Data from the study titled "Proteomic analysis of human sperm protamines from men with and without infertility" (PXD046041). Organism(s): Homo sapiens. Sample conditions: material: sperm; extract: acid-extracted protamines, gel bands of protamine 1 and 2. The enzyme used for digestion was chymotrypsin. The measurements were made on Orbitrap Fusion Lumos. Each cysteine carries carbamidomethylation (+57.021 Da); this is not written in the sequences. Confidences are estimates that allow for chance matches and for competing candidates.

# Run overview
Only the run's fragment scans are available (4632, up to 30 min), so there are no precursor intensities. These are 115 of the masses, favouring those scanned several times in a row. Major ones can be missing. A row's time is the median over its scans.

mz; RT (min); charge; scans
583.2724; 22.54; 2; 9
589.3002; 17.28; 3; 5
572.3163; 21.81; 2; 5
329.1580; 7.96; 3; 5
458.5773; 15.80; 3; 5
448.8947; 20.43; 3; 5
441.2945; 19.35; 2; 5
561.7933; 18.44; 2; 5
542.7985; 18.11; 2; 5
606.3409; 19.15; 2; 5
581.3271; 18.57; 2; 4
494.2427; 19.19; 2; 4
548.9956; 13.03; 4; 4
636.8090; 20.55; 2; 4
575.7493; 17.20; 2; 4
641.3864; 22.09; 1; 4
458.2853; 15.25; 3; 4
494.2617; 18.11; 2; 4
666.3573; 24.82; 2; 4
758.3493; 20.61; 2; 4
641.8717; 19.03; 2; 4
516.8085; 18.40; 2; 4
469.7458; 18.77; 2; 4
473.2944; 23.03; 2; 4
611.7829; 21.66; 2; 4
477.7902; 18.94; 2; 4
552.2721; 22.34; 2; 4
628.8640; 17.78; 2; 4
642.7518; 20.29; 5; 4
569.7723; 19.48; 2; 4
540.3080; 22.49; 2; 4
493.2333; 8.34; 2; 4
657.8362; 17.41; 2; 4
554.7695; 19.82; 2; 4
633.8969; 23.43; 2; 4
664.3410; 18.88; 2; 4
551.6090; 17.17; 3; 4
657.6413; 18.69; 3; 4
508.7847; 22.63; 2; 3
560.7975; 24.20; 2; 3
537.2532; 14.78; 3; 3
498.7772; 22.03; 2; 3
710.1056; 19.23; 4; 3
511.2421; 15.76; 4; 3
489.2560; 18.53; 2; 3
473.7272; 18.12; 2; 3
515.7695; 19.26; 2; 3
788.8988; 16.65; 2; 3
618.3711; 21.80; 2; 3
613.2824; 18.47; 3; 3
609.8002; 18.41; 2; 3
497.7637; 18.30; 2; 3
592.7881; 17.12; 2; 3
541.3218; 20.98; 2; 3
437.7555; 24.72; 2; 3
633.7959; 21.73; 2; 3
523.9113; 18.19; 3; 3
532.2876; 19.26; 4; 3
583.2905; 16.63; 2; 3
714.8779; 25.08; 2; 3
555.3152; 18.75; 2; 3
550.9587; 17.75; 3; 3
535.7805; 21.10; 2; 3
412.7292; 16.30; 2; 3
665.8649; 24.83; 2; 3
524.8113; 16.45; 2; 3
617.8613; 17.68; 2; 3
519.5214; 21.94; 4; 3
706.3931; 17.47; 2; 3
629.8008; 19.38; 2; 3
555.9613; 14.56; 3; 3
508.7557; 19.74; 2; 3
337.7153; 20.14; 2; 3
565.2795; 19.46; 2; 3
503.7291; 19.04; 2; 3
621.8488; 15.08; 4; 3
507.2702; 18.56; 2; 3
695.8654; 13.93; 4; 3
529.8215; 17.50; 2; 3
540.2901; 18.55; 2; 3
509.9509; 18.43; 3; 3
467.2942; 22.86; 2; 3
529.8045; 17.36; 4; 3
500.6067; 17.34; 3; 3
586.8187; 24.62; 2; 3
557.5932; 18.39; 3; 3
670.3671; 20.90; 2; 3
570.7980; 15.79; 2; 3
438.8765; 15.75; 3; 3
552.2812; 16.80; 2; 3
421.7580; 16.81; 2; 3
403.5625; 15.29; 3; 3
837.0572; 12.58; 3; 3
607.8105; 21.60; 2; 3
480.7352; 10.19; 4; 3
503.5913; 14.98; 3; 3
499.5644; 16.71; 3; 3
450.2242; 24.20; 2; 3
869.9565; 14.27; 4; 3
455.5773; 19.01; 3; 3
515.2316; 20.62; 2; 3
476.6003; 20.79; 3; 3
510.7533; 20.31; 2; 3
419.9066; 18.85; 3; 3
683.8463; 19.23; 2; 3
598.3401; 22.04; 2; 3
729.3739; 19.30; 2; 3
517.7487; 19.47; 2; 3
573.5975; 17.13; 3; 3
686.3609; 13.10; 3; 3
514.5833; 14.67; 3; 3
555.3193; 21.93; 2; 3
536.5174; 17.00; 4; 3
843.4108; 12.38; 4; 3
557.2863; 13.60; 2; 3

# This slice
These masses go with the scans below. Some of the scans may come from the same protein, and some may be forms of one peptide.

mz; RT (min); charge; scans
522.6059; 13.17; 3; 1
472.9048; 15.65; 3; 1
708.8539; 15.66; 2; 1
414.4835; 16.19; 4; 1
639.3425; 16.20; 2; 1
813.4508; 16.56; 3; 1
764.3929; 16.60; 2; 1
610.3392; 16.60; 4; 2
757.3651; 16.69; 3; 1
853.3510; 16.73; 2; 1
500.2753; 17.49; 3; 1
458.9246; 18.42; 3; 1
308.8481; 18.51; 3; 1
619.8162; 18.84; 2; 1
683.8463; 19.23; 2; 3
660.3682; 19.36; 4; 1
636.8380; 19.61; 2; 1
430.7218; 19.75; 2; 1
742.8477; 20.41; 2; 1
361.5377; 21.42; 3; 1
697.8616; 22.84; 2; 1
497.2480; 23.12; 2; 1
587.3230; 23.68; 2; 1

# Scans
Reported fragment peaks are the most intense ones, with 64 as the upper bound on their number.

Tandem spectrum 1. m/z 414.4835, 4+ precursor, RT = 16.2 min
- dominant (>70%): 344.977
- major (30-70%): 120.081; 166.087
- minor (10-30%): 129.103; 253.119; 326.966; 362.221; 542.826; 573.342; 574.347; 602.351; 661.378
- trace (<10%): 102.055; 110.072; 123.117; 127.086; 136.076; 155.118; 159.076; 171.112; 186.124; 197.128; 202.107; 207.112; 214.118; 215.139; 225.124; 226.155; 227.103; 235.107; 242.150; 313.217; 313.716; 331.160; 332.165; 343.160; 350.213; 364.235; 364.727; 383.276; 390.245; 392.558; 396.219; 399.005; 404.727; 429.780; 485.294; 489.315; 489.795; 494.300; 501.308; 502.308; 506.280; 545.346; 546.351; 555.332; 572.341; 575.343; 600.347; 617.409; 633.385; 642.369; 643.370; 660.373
Peptide: NVEIDPEIQKVKSR (prob. 0.99)
From: Keratin, type II cytoskeletal 1 (KRT1, P04264) (or a close relative), a common contaminant
Fragment ions:
102.06: E immonium
186.12: a2
214.12: b2
343.16: b3
362.22: y9^3
364.24: y6-H2O^2
364.73: y6-NH3^2
390.25: y3
429.78: y7^2
485.29: y8-H2O^2
489.32: y4
494.30: y8^2
542.83: y9^2
600.35: y10^2
617.41: y5

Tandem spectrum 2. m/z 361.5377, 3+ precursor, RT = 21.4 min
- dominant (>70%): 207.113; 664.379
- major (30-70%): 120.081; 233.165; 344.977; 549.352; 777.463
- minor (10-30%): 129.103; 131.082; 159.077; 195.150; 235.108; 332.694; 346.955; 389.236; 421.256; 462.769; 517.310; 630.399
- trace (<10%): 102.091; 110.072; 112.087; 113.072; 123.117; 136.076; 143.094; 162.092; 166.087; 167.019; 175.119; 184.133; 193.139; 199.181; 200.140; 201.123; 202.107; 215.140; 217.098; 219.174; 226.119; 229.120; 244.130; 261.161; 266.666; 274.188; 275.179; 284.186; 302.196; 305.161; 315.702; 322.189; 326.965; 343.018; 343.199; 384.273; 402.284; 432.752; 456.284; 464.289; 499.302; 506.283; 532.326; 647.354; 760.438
Peptide: ASFIDKVRF (prob. 0.99)
From: Keratin, type II cytoskeletal 1 (KRT1, P04264) (or a close relative), a common contaminant
Fragment ions:
112.09: R-NH3 immonium
120.08: F immonium
131.08: a2
159.08: b2
166.09: y1
201.12: int ID-CO
207.11: int SF-CO
217.10: int SF-H2O
229.12: int ID
233.17: int FI-CO
235.11: int SF
244.13: int DK
261.16: int FI
266.67: y4-NH3^2
275.18: y4^2
305.16: y2-NH3
322.19: y2
332.69: y5^2
343.20: int DKV
384.27: int KVR
389.24: y6^2
421.26: y3
456.28: int IDKV
462.77: y7^2
499.30: int DKVR
506.28: y8^2
532.33: y4-NH3
549.35: y4
647.35: y5-NH3
664.38: y5
760.44: y6-NH3
777.46: y6

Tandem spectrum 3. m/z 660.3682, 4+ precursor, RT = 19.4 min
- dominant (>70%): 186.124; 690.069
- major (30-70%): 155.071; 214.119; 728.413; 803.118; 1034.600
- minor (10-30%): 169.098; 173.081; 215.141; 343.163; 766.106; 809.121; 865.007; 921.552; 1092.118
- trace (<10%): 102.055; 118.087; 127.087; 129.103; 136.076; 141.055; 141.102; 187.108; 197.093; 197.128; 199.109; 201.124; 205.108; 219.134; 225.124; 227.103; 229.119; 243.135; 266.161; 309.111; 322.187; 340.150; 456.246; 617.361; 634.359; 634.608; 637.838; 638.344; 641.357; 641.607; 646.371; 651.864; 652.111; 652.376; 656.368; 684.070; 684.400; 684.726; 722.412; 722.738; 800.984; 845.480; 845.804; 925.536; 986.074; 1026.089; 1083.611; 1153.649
Relative to scan 1, the neutral mass is about 983.54 Da heavier. Shared peaks include that scan's b2 and b3. Moved by the same mass, divided by the ion's charge: scan 1's y7^2 to 921.55 (y15^2 here), y8^2 to 986.07 (y16^2 here), y9^2 to 1034.60 (y17^2 here), y9^3 to 690.07 (y17^3 here), y10^2 to 1092.12 (y18^2 here).
Peptide: NVEIDPEIQKVKSREREQIKSL (prob. 0.90)
From: Keratin, type II cytoskeletal 1 (KRT1, P04264) (or a close relative), a common contaminant
Fragment ions:
102.06: E immonium
186.12: a2
197.09: b2-NH3
199.11: int PE-CO
201.12: y2-H2O
214.12: b2
215.14: int EI-CO
219.13: y2
225.12: int EI-H2O
227.10: int PE
229.12: int VE
243.14: int EI
343.16: b3
456.25: b4
641.36: b16^3
690.07: y17^3
728.41: y18^3
766.11: y19^3
800.98: y13^2
809.12: y20^3
865.01: y14^2
921.55: y15^2
986.07: y16^2
1026.09: y17-NH3^2
1034.60: y17^2
1083.61: y18-NH3^2
1092.12: y18^2

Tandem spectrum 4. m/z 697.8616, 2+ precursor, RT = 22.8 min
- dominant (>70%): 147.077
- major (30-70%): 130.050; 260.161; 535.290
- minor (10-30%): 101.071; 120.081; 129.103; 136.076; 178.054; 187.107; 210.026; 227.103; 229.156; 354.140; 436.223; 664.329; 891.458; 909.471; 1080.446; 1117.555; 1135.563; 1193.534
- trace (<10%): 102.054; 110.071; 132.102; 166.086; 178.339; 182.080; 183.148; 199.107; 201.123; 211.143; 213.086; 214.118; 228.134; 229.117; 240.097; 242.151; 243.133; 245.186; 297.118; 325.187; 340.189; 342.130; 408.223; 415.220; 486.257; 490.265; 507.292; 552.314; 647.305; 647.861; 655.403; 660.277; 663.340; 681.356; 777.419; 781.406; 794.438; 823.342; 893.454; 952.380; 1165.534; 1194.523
Peptide: QPLNVEIDPEIQ (prob. 0.99)
From: Keratin, type II cytoskeletal 1 (KRT1, P04264) (or a close relative), a common contaminant
Fragment ions:
101.07: a1
102.05: E immonium
130.05: y1-NH3
147.08: y1
183.15: int PL-CO
199.11: int PE-CO
201.12: int VE-CO
211.14: int PL
213.09: int DP
214.12: int NV
227.10: int PE
228.13: int LN
229.12: int VE
242.15: y2-H2O
243.13: y2-NH3
260.16: y2
325.19: int PLN
340.19: int PEI
342.13: int DPE
436.22: b4-NH3
486.26: y4
535.29: b5-NH3
552.31: b5
663.34: b6-H2O
664.33: b6-NH3
681.36: b6
777.42: b7-NH3
794.44: b7
891.46: b8-H2O
909.47: b8
1117.56: b10-H2O
1135.56: b10

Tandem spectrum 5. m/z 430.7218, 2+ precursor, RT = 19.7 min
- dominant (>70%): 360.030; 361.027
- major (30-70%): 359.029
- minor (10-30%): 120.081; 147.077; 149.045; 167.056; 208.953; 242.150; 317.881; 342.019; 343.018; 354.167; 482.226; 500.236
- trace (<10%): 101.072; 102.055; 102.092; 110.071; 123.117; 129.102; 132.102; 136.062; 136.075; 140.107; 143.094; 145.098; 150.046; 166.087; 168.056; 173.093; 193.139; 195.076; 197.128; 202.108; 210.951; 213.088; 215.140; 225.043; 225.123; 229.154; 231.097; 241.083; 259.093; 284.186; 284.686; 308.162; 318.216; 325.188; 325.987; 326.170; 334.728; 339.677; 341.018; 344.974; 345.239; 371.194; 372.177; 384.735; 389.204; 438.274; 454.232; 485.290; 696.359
Peptide: EELQITAG (prob. 0.65)
From: Keratin, type II cytoskeletal 1 (KRT1, P04264) (or a close relative), a common contaminant, if the peptide is right
Fragment ions:
101.07: Q immonium
102.06: a1
147.08: y2
231.10: a2
241.08: b2-H2O
259.09: b2
354.17: b3-H2O
372.18: b3
482.23: b4-H2O
500.24: b4
696.36: b6-H2O

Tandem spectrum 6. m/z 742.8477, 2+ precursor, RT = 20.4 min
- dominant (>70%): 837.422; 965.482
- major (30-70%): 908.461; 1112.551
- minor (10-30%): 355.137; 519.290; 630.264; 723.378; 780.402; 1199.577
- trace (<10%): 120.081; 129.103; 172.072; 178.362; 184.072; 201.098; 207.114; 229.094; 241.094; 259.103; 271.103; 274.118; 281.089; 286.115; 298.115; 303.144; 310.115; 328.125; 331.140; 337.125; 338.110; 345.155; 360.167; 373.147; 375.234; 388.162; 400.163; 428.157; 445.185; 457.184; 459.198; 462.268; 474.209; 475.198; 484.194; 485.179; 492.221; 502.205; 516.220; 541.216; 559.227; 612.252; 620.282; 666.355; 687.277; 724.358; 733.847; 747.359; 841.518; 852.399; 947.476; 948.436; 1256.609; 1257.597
Peptide: GGGGGSFGAGGGFGSRSL (prob. 0.99)
From: Keratin, type II cytoskeletal 1 (KRT1, P04264) (or a close relative), a common contaminant
Fragment ions:
120.08: F immonium
172.07: b3
201.10: a4
229.09: b4
259.10: int GGGS
286.12: b5
345.16: a6
355.14: b6-H2O
373.15: b6
375.23: y3
462.27: y4
502.21: b7-H2O
519.29: y5
559.23: b8-H2O
630.26: b9-H2O
666.36: y6
723.38: y7
733.85: parent-H2O^2
780.40: y8
837.42: y9
908.46: y10
947.48: y11-H2O
965.48: y11
1112.55: y12
1199.58: y13
1256.61: y14

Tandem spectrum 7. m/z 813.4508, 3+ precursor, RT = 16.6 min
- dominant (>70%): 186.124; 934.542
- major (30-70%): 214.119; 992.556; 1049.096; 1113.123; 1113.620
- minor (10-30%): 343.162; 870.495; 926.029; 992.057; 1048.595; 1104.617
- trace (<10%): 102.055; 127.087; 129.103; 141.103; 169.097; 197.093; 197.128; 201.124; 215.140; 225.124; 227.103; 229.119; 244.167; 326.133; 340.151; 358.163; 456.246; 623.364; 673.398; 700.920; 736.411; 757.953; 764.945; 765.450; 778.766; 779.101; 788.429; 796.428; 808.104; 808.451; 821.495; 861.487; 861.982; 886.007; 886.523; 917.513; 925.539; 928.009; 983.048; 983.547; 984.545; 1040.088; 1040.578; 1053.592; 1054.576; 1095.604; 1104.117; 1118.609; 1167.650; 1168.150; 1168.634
Compared with scan 3, this peptide measures about 200.11 Da lighter. Shared peaks include that scan's b2, b3 and b4. Shifted by that mass, divided by the ion's charge: that scan's y13^2 to 700.92 (y11^2 here), y14^2 to 764.95 (y12^2 here), y15^2 to 821.50 (y13^2 here), y16^2 to 886.01 (y14^2 here), y17^2 to 934.54 (y15^2 here).
Peptide: NVEIDPEIQKVKSREREQIK (prob. 0.90)
From: Keratin, type II cytoskeletal 1 (KRT1, P04264) (or a close relative), a common contaminant
Fragment ions:
102.06: E immonium
129.10: y1-H2O
186.12: a2
197.09: b2-NH3
201.12: int VE-CO
214.12: b2
227.10: int PE
229.12: int VE
326.13: b3-NH3
340.15: int EID-H2O
343.16: b3
358.16: int EID
456.25: b4
673.40: y5
700.92: y11^2
764.95: y12^2
765.45: y12^2 M+1
821.50: y13^2
886.01: y14^2
925.54: y15-H2O^2
926.03: y15-NH3^2
934.54: y15^2
983.05: y16-H2O^2
983.55: y16-NH3^2
992.06: y16^2
992.56: y16^2 M+1
1040.09: y17-NH3^2
1048.60: y17^2
1049.10: y17^2 M+1
1104.12: y18-H2O^2
1104.62: y18-NH3^2
1113.12: y18^2
1113.62: y18^2 M+1

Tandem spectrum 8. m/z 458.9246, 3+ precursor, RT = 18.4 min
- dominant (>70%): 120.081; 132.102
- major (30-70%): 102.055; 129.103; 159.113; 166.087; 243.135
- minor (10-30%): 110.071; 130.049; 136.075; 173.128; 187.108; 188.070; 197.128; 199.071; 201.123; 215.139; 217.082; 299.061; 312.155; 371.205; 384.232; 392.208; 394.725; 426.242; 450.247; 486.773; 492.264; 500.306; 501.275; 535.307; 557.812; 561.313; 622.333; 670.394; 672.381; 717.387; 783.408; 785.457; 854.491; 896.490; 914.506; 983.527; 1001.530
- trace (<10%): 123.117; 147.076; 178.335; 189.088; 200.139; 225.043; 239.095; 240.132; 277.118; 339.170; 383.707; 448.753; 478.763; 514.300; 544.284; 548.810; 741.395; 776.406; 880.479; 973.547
Peptide: SVRNSKIEISEL (prob. 0.99)
From: Keratin, type II cytoskeletal 1 (KRT1, P04264) (or a close relative), a common contaminant
Fragment ions:
102.06: E immonium
132.10: y1
159.11: a2
187.11: b2
243.14: y2-H2O
384.23: b7-H2O^2
448.75: b8-H2O^2
514.30: b9^2
544.28: b5
548.81: b10-H2O^2
557.81: b10^2
622.33: b11^2
672.38: b6
785.46: b7
896.49: b8-H2O
914.51: b8

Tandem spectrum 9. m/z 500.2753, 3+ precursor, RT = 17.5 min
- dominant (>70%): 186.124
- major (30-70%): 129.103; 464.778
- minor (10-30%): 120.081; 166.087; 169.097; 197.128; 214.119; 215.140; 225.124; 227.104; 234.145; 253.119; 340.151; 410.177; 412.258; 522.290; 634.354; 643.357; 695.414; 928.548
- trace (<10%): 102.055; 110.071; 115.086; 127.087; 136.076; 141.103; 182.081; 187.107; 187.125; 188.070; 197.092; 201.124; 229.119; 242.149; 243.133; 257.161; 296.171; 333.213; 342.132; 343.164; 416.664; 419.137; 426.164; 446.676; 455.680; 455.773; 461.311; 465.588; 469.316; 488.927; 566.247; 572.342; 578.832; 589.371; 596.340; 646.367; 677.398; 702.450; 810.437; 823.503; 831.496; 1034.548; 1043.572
Compared with scan 1, this peptide measures about 156.10 Da lighter. Recurring here: scan 1's b2 and b3. Moved by the same mass, divided by the ion's charge: that scan's y3 to 234.15 (y2 here), y4 to 333.21 (y3 here), y5 to 461.31 (y4 here), y9^2 to 464.78 (y8^2 here), y10^2 to 522.29 (y9^2 here).
Peptide: NVEIDPEIQKVKS (prob. 0.99)
From: Keratin, type II cytoskeletal 1 (KRT1, P04264) (or a close relative), a common contaminant
Fragment ions:
102.06: E immonium
186.12: a2
197.09: b2-NH3
201.12: int VE-CO
214.12: b2
215.14: int EI-CO
225.12: int EI-H2O
227.10: int PE
229.12: int VE
234.15: y2
242.15: int IQ
243.13: int EI
257.16: int QK
333.21: y3
342.13: int DPE
343.16: b3
455.77: y8-H2O^2
461.31: y4
464.78: y8^2
469.32: int IQKV
522.29: y9^2
572.34: y5-NH3
578.83: y10^2
589.37: y5
596.34: int PEIQK
634.35: y11-H2O^2
643.36: y11^2
695.41: int PEIQKV
702.45: y6
831.50: y7
928.55: y8
1043.57: y9

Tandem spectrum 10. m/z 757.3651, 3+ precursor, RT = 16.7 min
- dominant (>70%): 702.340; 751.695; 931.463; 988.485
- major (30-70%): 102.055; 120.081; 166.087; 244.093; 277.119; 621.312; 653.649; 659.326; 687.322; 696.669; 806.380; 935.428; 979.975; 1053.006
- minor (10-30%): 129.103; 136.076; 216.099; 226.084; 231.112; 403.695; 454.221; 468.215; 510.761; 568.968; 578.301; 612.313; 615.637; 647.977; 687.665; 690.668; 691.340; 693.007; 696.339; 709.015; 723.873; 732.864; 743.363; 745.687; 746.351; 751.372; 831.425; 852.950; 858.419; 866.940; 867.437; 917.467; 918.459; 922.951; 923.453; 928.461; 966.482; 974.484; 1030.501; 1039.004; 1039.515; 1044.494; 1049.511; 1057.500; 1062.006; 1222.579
Peptide: RNKYEDEINKRTNAENEF (prob. 0.99)
From: Keratin, type II cytoskeletal 1 (KRT1, P04264) (or a close relative), a common contaminant
Fragment ions:
102.06: E immonium
120.08: F immonium
136.08: Y immonium
166.09: y1
216.10: int TN
226.08: int EN-H2O
244.09: int EN
277.12: y2-H2O
403.70: b6^2
468.22: b7^2
659.33: y11-H2O^2
723.87: b11^2
732.86: y12^2
751.37: parent-H2O^3
751.70: parent-NH3^3
806.38: b6
831.43: b13^2
858.42: b14-NH3^2
866.94: b14^2
867.44: b14^2 M+1
922.95: b15-NH3^2
923.45: b15-NH3^2 M+1
931.46: b15^2
935.43: b7
979.98: b16-NH3^2
988.49: b16^2
1030.50: b8-H2O
1044.49: b17-NH3^2
1053.01: b17^2
1057.50: y17^2
1222.58: y10

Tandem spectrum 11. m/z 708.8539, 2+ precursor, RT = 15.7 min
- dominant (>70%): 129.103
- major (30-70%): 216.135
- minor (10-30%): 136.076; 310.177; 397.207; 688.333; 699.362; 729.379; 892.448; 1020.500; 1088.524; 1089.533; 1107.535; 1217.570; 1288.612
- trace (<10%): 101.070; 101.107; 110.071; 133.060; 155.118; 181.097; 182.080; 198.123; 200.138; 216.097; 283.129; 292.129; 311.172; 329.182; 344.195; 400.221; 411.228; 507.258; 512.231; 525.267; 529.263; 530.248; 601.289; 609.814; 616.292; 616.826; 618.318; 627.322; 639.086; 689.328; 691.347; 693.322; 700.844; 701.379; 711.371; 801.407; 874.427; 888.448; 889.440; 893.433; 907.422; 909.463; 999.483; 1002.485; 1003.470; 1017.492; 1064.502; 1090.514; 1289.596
Peptide: KAEAESLYQSKY (prob. 0.99)
From: Keratin, type II cytoskeletal 1 (KRT1, P04264) (or a close relative), a common contaminant
Fragment ions:
101.07: Q immonium
101.11: a1
136.08: Y immonium
182.08: y1
198.12: int SK-H2O
200.14: b2
216.10: int QS
216.14: int SK
292.13: int YQ
310.18: y2
311.17: b3-H2O
329.18: b3
344.20: int QSK
397.21: y3
400.22: b4
507.26: y4-H2O
512.23: b5-NH3
525.27: y4
529.26: b5
609.81: b11-NH3^2
616.29: b6
618.32: b11^2
688.33: y5
711.37: b7-H2O
729.38: b7
801.41: y6
874.43: b8-H2O
888.45: y7
892.45: b8
999.48: y8-H2O
1002.49: b9-H2O
1003.47: b9-NH3
1017.49: y8
1020.50: b9
1088.52: y9
1089.53: b10-H2O
1090.51: b10-NH3
1107.54: b10
1217.57: y10
1288.61: y11

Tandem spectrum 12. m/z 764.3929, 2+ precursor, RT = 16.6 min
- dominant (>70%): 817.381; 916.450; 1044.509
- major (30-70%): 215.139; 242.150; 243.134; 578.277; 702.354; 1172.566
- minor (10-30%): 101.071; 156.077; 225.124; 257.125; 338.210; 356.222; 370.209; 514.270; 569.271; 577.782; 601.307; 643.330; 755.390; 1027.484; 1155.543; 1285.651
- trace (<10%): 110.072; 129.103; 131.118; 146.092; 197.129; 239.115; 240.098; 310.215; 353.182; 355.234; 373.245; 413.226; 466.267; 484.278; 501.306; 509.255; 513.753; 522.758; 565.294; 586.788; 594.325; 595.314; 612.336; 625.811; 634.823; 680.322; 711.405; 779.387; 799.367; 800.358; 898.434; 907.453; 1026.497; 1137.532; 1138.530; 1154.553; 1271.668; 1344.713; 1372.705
Peptide: ELLQQVDTSTRTH (prob. 0.99)
From: Keratin, type II cytoskeletal 1 (KRT1, P04264) (or a close relative), a common contaminant
Fragment ions:
101.07: Q immonium
110.07: H immonium
156.08: y1
215.14: a2
225.12: b2-H2O
239.12: y2-H2O
242.15: int LQ
243.13: b2
257.13: y2
338.21: b3-H2O
355.23: int LLQ
356.22: b3
370.21: int LQQ
413.23: y3
466.27: b4-H2O
484.28: b4
513.75: y9-H2O^2
514.27: y4
522.76: y9^2
577.78: y10-H2O^2
578.28: y10-NH3^2
586.79: y10^2
594.33: b5-H2O
595.31: b5-NH3
601.31: y5
612.34: b5
643.33: y11^2
702.35: y6
711.41: b6
755.39: parent-H2O^2
799.37: y7-H2O
800.36: y7-NH3
817.38: y7
898.43: y8-H2O
916.45: y8
1026.50: y9-H2O
1027.48: y9-NH3
1044.51: y9
1154.55: y10-H2O
1155.54: y10-NH3
1172.57: y10
1271.67: b11
1285.65: y11
1344.71: a12
1372.71: b12

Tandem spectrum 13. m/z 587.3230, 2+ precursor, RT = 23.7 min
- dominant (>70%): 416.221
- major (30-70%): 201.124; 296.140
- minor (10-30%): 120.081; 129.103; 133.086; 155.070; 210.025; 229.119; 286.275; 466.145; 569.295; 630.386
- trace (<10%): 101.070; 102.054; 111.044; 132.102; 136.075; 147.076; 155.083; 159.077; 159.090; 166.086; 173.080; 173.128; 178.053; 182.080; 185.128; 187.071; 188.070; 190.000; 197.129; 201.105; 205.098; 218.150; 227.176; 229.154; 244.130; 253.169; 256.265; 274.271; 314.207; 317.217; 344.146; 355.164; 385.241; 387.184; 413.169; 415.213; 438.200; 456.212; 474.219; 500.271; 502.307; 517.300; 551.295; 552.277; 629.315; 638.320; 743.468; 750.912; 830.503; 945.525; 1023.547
Peptide: DLDSIIAEVKA (prob. 0.99)
From: Keratin, type II cytoskeletal 1 (KRT1, P04264) (or a close relative), a common contaminant
Fragment ions:
102.05: E immonium
201.12: a2
218.15: y2
229.12: b2
314.21: int SII
317.22: y3
344.15: b3
413.17: b4-H2O
500.27: y5-NH3
517.30: y5
630.39: y6
743.47: y7
830.50: y8
945.53: y9

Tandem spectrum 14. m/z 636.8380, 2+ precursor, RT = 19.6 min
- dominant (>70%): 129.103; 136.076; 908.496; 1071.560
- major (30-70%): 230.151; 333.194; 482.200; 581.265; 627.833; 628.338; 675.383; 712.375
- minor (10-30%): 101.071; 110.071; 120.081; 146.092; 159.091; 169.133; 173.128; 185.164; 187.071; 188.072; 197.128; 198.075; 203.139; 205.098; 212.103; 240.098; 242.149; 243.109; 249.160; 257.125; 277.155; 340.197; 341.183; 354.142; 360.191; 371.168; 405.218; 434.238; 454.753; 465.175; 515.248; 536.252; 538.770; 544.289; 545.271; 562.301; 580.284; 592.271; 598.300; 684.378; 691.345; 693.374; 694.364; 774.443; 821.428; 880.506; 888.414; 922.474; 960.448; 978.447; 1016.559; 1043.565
Peptide: QQNQVLQTKW (prob. 0.99)
From: Keratin, type II cytoskeletal 1 (KRT1, P04264) (or a close relative), a common contaminant
Fragment ions:
101.07: a1
159.09: W immonium
205.10: y1
240.10: b2-NH3
257.13: b2
333.19: y2
354.14: b3-NH3
371.17: b3
434.24: y3
482.20: b4-NH3
544.29: y4-H2O
545.27: y4-NH3
562.30: y4
580.28: b5-H2O
581.27: b5-NH3
598.30: b5
627.83: parent-H2O^2
628.34: parent-NH3^2
675.38: y5
693.37: b6-H2O
694.36: b6-NH3
774.44: y6
821.43: b7-H2O
922.47: b8-H2O
1016.56: y8

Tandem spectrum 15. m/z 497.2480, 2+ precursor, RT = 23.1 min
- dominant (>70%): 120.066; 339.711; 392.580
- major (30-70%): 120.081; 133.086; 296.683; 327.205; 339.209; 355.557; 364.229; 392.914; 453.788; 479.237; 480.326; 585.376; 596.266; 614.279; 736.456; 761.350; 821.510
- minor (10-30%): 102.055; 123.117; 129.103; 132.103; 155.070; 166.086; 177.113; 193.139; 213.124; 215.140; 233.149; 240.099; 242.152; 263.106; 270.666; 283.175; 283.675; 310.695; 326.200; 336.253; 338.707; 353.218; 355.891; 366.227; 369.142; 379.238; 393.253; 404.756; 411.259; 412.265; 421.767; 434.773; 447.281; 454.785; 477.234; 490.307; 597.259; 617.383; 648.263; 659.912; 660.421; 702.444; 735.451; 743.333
Peptide: QQEIDFLT (prob. 0.60)
From: Keratin, type II cytoskeletal 1 (KRT1, P04264) (or a close relative), a common contaminant, if the peptide is right
Fragment ions:
102.06: y1-H2O
120.07: y1
120.08: F immonium
215.14: y2-H2O
233.15: y2
240.10: b2-NH3
369.14: b3-NH3
477.23: y4-H2O
596.27: b5-H2O
597.26: b5-NH3
614.28: b5
743.33: b6-H2O
761.35: b6

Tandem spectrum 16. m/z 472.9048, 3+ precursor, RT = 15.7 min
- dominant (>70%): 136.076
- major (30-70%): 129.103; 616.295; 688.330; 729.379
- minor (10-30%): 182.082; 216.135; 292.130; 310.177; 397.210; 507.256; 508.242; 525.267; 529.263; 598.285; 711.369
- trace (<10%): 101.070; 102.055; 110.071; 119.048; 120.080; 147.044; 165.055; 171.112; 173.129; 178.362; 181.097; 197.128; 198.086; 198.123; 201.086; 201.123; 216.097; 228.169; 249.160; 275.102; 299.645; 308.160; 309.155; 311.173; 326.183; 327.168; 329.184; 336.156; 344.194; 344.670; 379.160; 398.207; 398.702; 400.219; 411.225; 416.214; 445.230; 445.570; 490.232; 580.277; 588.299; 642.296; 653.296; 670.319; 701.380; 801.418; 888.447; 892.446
Same neutral mass as scan 11, at another charge and at about the same time. The peaks in common include that scan's b8, y1, y2, y3, y4, y5, y6 and y7.
Peptide: KAEAESLYQSKY (prob. 0.99)
From: Keratin, type II cytoskeletal 1 (KRT1, P04264) (or a close relative), a common contaminant
Fragment ions:
101.07: Q immonium
102.06: E immonium
136.08: Y immonium
173.13: int SL-CO
182.08: y1
198.09: int QS-H2O
198.12: int SK-H2O
201.09: int AE
201.12: int SL
216.10: int QS
216.14: int SK
292.13: int YQ
299.65: b6-H2O^2
310.18: y2
311.17: b3-H2O
326.18: int QSK-H2O
329.18: b3
336.16: y5-NH3^2
344.19: int QSK
344.67: y5^2
379.16: int YQS
397.21: y3
400.22: b4
507.26: y4-H2O
508.24: y4-NH3
525.27: y4
529.26: b5
588.30: a6
598.29: b6-H2O
616.30: b6
670.32: y5-H2O
688.33: y5
701.38: a7
711.37: b7-H2O
729.38: b7
801.42: y6
888.45: y7
892.45: b8

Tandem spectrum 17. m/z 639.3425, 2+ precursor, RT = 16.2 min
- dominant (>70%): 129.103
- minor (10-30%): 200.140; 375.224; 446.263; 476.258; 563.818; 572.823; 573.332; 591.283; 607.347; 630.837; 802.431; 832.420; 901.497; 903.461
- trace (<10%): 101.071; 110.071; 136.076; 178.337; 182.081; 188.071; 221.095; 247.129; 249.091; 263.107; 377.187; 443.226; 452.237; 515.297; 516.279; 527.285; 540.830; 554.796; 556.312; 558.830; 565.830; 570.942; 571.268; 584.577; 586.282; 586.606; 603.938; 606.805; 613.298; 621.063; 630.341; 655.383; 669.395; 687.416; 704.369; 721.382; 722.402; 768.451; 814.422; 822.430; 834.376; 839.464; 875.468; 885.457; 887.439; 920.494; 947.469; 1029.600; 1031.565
Peptide: M[Oxidation]TKVDLQAKLD (prob. 0.99)
From: Keratin, type II cytoskeletal 1 (KRT1, P04264) (or a close relative), a common contaminant
Fragment ions:
101.07: Q immonium
200.14: int AK
221.10: a2
247.13: y2
249.09: b2
375.22: y3
377.19: b3
443.23: b8-H2O^2
446.26: y4
452.24: b8^2
476.26: b4
515.30: y9^2
516.28: b9^2
527.29: b5-CH4SO
556.31: y5-H2O
563.82: b10-H2O^2
565.83: y10^2
572.82: b10^2
591.28: b5
607.35: parent-CH4SO^2
630.34: parent-H2O^2
630.84: parent-NH3^2
669.40: y6-H2O
687.42: y6
704.37: b6
802.43: y7
814.42: b7-H2O
832.42: b7
839.46: b8-CH4SO
875.47: a8
885.46: b8-H2O
901.50: y8
903.46: b8
1029.60: y9
1031.57: b9

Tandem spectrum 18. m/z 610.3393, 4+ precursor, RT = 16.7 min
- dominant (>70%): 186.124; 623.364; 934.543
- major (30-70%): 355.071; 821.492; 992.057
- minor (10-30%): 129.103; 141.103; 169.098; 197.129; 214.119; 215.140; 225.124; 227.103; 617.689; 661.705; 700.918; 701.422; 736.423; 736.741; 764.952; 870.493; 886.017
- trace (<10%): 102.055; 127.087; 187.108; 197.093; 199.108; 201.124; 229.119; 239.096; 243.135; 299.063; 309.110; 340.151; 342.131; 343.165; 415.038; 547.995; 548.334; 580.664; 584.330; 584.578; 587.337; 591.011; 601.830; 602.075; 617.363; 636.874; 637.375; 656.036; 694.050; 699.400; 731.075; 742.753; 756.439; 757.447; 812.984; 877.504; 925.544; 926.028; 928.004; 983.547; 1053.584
The same neutral mass as scan 7, in a different charge state and at about the same time. The peaks in common include that scan's b2, b3, y11^2, y12^2, y13^2, y14^2, y15^2 and y16^2.
Peptide: NVEIDPEIQKVKSREREQIK (prob. 0.99)
From: Keratin, type II cytoskeletal 1 (KRT1, P04264) (or a close relative), a common contaminant
Fragment ions:
102.06: E immonium
129.10: y1-H2O
186.12: a2
197.09: b2-NH3
199.11: int PE-CO
201.12: int VE-CO
214.12: b2
215.14: int EI-CO
225.12: int EI-H2O
227.10: int PE
229.12: int VE
243.14: int EI
342.13: int DPE
343.17: b3
548.00: y13^3
548.33: y13^3 M+1
587.34: y9^2
591.01: y14^3
623.36: y15^3
636.87: y10^2
637.38: y10^2 M+1
661.71: y16^3
699.40: y17^3
700.92: y11^2
701.42: y11^2 M+1
756.44: y12-NH3^2
764.95: y12^2
812.98: y13-NH3^2
821.49: y13^2
877.50: y14-NH3^2
886.02: y14^2
925.54: y15-H2O^2
926.03: y15-NH3^2
934.54: y15^2
983.55: y16-NH3^2
992.06: y16^2

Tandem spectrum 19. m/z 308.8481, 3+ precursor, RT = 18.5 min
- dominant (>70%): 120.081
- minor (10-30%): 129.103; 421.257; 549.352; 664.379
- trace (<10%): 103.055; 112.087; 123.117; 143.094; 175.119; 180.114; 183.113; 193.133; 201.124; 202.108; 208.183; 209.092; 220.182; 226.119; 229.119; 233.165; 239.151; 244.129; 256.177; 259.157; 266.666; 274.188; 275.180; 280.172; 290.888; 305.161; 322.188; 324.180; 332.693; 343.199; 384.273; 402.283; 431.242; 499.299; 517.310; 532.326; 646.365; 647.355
Against scan 2, the neutral mass is about 158.07 Da lighter. Shared peaks include scan 2's y2, y3, y4, y4^2, y5 and y5^2.
Peptide: FIDKVRF (prob. 0.98)
From: Keratin, type II cytoskeletal 1 (KRT1, P04264) (or a close relative), a common contaminant
Fragment ions:
112.09: R-NH3 immonium
120.08: F immonium
201.12: int ID-CO
229.12: int ID
233.17: a2
244.13: b4-NH3^2
256.18: int VR
266.67: y4-NH3^2
275.18: y4^2
305.16: y2-NH3
322.19: y2
324.18: y5-NH3^2
332.69: y5^2
343.20: int DKV
384.27: int KVR
421.26: y3
499.30: int DKVR
532.33: y4-NH3
549.35: y4
646.37: y5-H2O
647.36: y5-NH3
664.38: y5

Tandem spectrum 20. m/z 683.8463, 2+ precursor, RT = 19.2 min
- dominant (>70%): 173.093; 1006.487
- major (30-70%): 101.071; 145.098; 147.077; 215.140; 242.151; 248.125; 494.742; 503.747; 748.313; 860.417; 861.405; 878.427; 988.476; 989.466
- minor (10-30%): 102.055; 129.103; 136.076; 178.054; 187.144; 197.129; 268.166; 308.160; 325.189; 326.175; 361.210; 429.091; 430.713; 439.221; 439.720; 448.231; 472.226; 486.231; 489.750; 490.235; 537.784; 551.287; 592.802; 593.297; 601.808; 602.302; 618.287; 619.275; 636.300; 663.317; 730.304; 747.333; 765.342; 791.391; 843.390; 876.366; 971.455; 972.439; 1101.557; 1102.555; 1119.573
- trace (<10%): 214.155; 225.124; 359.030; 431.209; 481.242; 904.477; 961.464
Peptide: QSKYEELQITAG (prob. 0.99)
From: Keratin, type II cytoskeletal 1 (KRT1, P04264) (or a close relative), a common contaminant
Fragment ions:
101.07: a1
102.06: E immonium
136.08: Y immonium
145.10: int TA-CO
147.08: y2
173.09: int TA
187.14: int IT-CO
197.13: int IT-H2O
214.16: int LQ-CO
215.14: int IT
242.15: int LQ
248.13: y3
361.21: y4
430.71: b7-H2O^2
431.21: b7-NH3^2
439.72: b7^2
490.24: b4-NH3
494.74: b8-H2O^2
503.75: b8^2
551.29: b9-H2O^2
601.81: b10-H2O^2
602.30: b10-NH3^2
618.29: b5-H2O
619.28: b5-NH3
636.30: b5
747.33: b6-H2O
748.31: b6-NH3
765.34: b6
860.42: b7-H2O
861.41: b7-NH3
878.43: b7
988.48: b8-H2O
989.47: b8-NH3
1006.49: b8
1101.56: b9-H2O
1119.57: b9

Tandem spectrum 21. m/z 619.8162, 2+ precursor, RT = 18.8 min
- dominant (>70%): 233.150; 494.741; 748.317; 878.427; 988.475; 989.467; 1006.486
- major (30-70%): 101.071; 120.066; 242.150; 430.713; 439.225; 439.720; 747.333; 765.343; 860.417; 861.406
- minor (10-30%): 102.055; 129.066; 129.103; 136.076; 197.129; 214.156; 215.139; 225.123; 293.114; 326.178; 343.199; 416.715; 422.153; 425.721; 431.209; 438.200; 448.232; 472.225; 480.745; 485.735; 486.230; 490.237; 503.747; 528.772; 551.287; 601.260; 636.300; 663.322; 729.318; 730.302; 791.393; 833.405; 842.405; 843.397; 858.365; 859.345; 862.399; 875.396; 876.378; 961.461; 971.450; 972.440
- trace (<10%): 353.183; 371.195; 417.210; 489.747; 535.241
Relative to scan 20, the neutral mass is about 128.06 Da lighter. Recurring here: that scan's b5, b6, b7, b7^2, b8 and b8^2. Moved by the same mass: scan 20's y3 to 120.07 (y1 here), y4 to 233.15 (y2 here).
Peptide: QSKYEELQIT (prob. 0.99)
From: Keratin, type II cytoskeletal 1 (KRT1, P04264) (or a close relative), a common contaminant
Fragment ions:
101.07: a1
102.06: y1-H2O
120.07: y1
136.08: Y immonium
214.16: int LQ-CO
215.14: y2-H2O
233.15: y2
242.15: int LQ
293.11: int YE
343.20: y3-H2O
353.18: int ELQ-H2O
371.20: int ELQ
422.15: int YEE
430.71: b7-H2O^2
439.72: b7^2
494.74: b8-H2O^2
503.75: b8^2
535.24: int YEEL
551.29: b9-H2O^2
636.30: b5
747.33: b6-H2O
748.32: b6-NH3
765.34: b6
860.42: b7-H2O
861.41: b7-NH3
878.43: b7
988.48: b8-H2O
989.47: b8-NH3
1006.49: b8

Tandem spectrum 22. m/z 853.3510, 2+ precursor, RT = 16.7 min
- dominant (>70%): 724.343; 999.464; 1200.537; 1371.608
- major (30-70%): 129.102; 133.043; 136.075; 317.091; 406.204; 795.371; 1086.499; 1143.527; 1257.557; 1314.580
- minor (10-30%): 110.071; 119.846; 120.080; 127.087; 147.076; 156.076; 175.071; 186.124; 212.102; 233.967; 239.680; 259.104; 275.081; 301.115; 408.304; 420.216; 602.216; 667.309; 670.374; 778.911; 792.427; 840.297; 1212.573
Peptide: SSCGGGGGSFGAGGGFGSRS (prob. 0.98)
From: Keratin, type II cytoskeletal 1 (KRT1, P04264) (or a close relative), a common contaminant
Fragment ions:
120.08: F immonium
133.04: C(cam) immonium
147.08: a2
175.07: b2
259.10: int GGGS
275.08: int CGG
317.09: b3-H2O
406.20: y4
667.31: y7
724.34: y8
795.37: y9
999.46: y11
1086.50: y12
1143.53: y13
1200.54: y14
1257.56: y15
1314.58: y16
1371.61: y17

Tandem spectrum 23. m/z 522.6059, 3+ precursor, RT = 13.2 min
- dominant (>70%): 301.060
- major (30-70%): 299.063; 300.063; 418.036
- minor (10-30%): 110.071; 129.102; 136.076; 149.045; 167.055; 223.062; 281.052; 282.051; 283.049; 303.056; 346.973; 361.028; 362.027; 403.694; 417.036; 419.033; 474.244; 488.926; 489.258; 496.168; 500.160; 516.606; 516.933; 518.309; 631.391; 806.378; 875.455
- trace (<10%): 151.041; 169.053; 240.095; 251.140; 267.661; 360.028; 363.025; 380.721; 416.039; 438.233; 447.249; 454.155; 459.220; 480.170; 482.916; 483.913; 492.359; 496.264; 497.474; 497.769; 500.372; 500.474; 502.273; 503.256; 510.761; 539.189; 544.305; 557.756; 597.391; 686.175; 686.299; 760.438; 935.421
Compared with scan 10, this peptide measures about 704.28 Da lighter. Shared peaks include scan 10's b6, b6^2 and b7. Shifted by that mass, divided by the ion's charge: scan 10's y10 to 518.31 (y4 here), y12^2 to 380.72 (y6^2 here).
Peptide: RNKYEDEINKRT (prob. 0.90)
From: Keratin, type II cytoskeletal 1 (KRT1, P04264) (or a close relative), a common contaminant
Fragment ions:
136.08: Y immonium
251.14: y4-NH3^2
380.72: y6^2
403.69: b6^2
438.23: y7^2
516.61: parent-H2O^3
516.93: parent-NH3^3
518.31: y4
544.31: b4-H2O
631.39: y5
760.44: y6
806.38: b6
875.46: y7
935.42: b7

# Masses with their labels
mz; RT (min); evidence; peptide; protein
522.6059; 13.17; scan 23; RNKYEDEINKRT; KRT1 (or a close relative), a contaminant
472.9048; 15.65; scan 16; KAEAESLYQSKY; KRT1 (or a close relative), a contaminant
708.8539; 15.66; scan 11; KAEAESLYQSKY; KRT1 (or a close relative), a contaminant
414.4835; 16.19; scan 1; NVEIDPEIQKVKSR; KRT1 (or a close relative), a contaminant
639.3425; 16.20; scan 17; M[Oxidation]TKVDLQAKLD; KRT1 (or a close relative), a contaminant
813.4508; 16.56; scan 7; NVEIDPEIQKVKSREREQIK; KRT1 (or a close relative), a contaminant
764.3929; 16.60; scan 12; ELLQQVDTSTRTH; KRT1 (or a close relative), a contaminant
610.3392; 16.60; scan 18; NVEIDPEIQKVKSREREQIK; KRT1 (or a close relative), a contaminant
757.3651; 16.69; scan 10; RNKYEDEINKRTNAENEF; KRT1 (or a close relative), a contaminant
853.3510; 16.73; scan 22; SSCGGGGGSFGAGGGFGSRS; KRT1 (or a close relative), a contaminant
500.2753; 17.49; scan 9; NVEIDPEIQKVKS; KRT1 (or a close relative), a contaminant
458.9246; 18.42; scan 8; SVRNSKIEISEL; KRT1 (or a close relative), a contaminant
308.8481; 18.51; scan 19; FIDKVRF; KRT1 (or a close relative), a contaminant
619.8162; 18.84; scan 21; QSKYEELQIT; KRT1 (or a close relative), a contaminant
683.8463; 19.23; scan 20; QSKYEELQITAG; KRT1 (or a close relative), a contaminant
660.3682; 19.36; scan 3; NVEIDPEIQKVKSREREQIKSL; KRT1 (or a close relative), a contaminant
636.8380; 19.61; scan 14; QQNQVLQTKW; KRT1 (or a close relative), a contaminant
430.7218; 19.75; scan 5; EELQITAG (uncertain); KRT1 (or a close relative), a contaminant, if the peptide is right
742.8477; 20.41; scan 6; GGGGGSFGAGGGFGSRSL; KRT1 (or a close relative), a contaminant
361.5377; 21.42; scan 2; ASFIDKVRF; KRT1 (or a close relative), a contaminant
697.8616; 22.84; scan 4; QPLNVEIDPEIQ; KRT1 (or a close relative), a contaminant
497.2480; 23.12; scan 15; QQEIDFLT (uncertain); KRT1 (or a close relative), a contaminant, if the peptide is right
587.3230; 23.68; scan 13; DLDSIIAEVKA; KRT1 (or a close relative), a contaminant

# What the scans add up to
- Scans 1, 2, 3, 4, 6, 7, 8, 9, 10, 11, 12, 13, 14, 16, 17, 18, 19, 20, 21, 22 and 23: 19 peptides of Keratin, type II cytoskeletal 1 (KRT1, P04264), a common contaminant. These scans cover residues 47-67, 163-187, 192-200, 203-225, 267-284, 296-306, 346-356, 366-385 and 390-401 of its 644 residues. 4 of the peptides could also come from a close relative. Scans 5 and 15 may belong here too.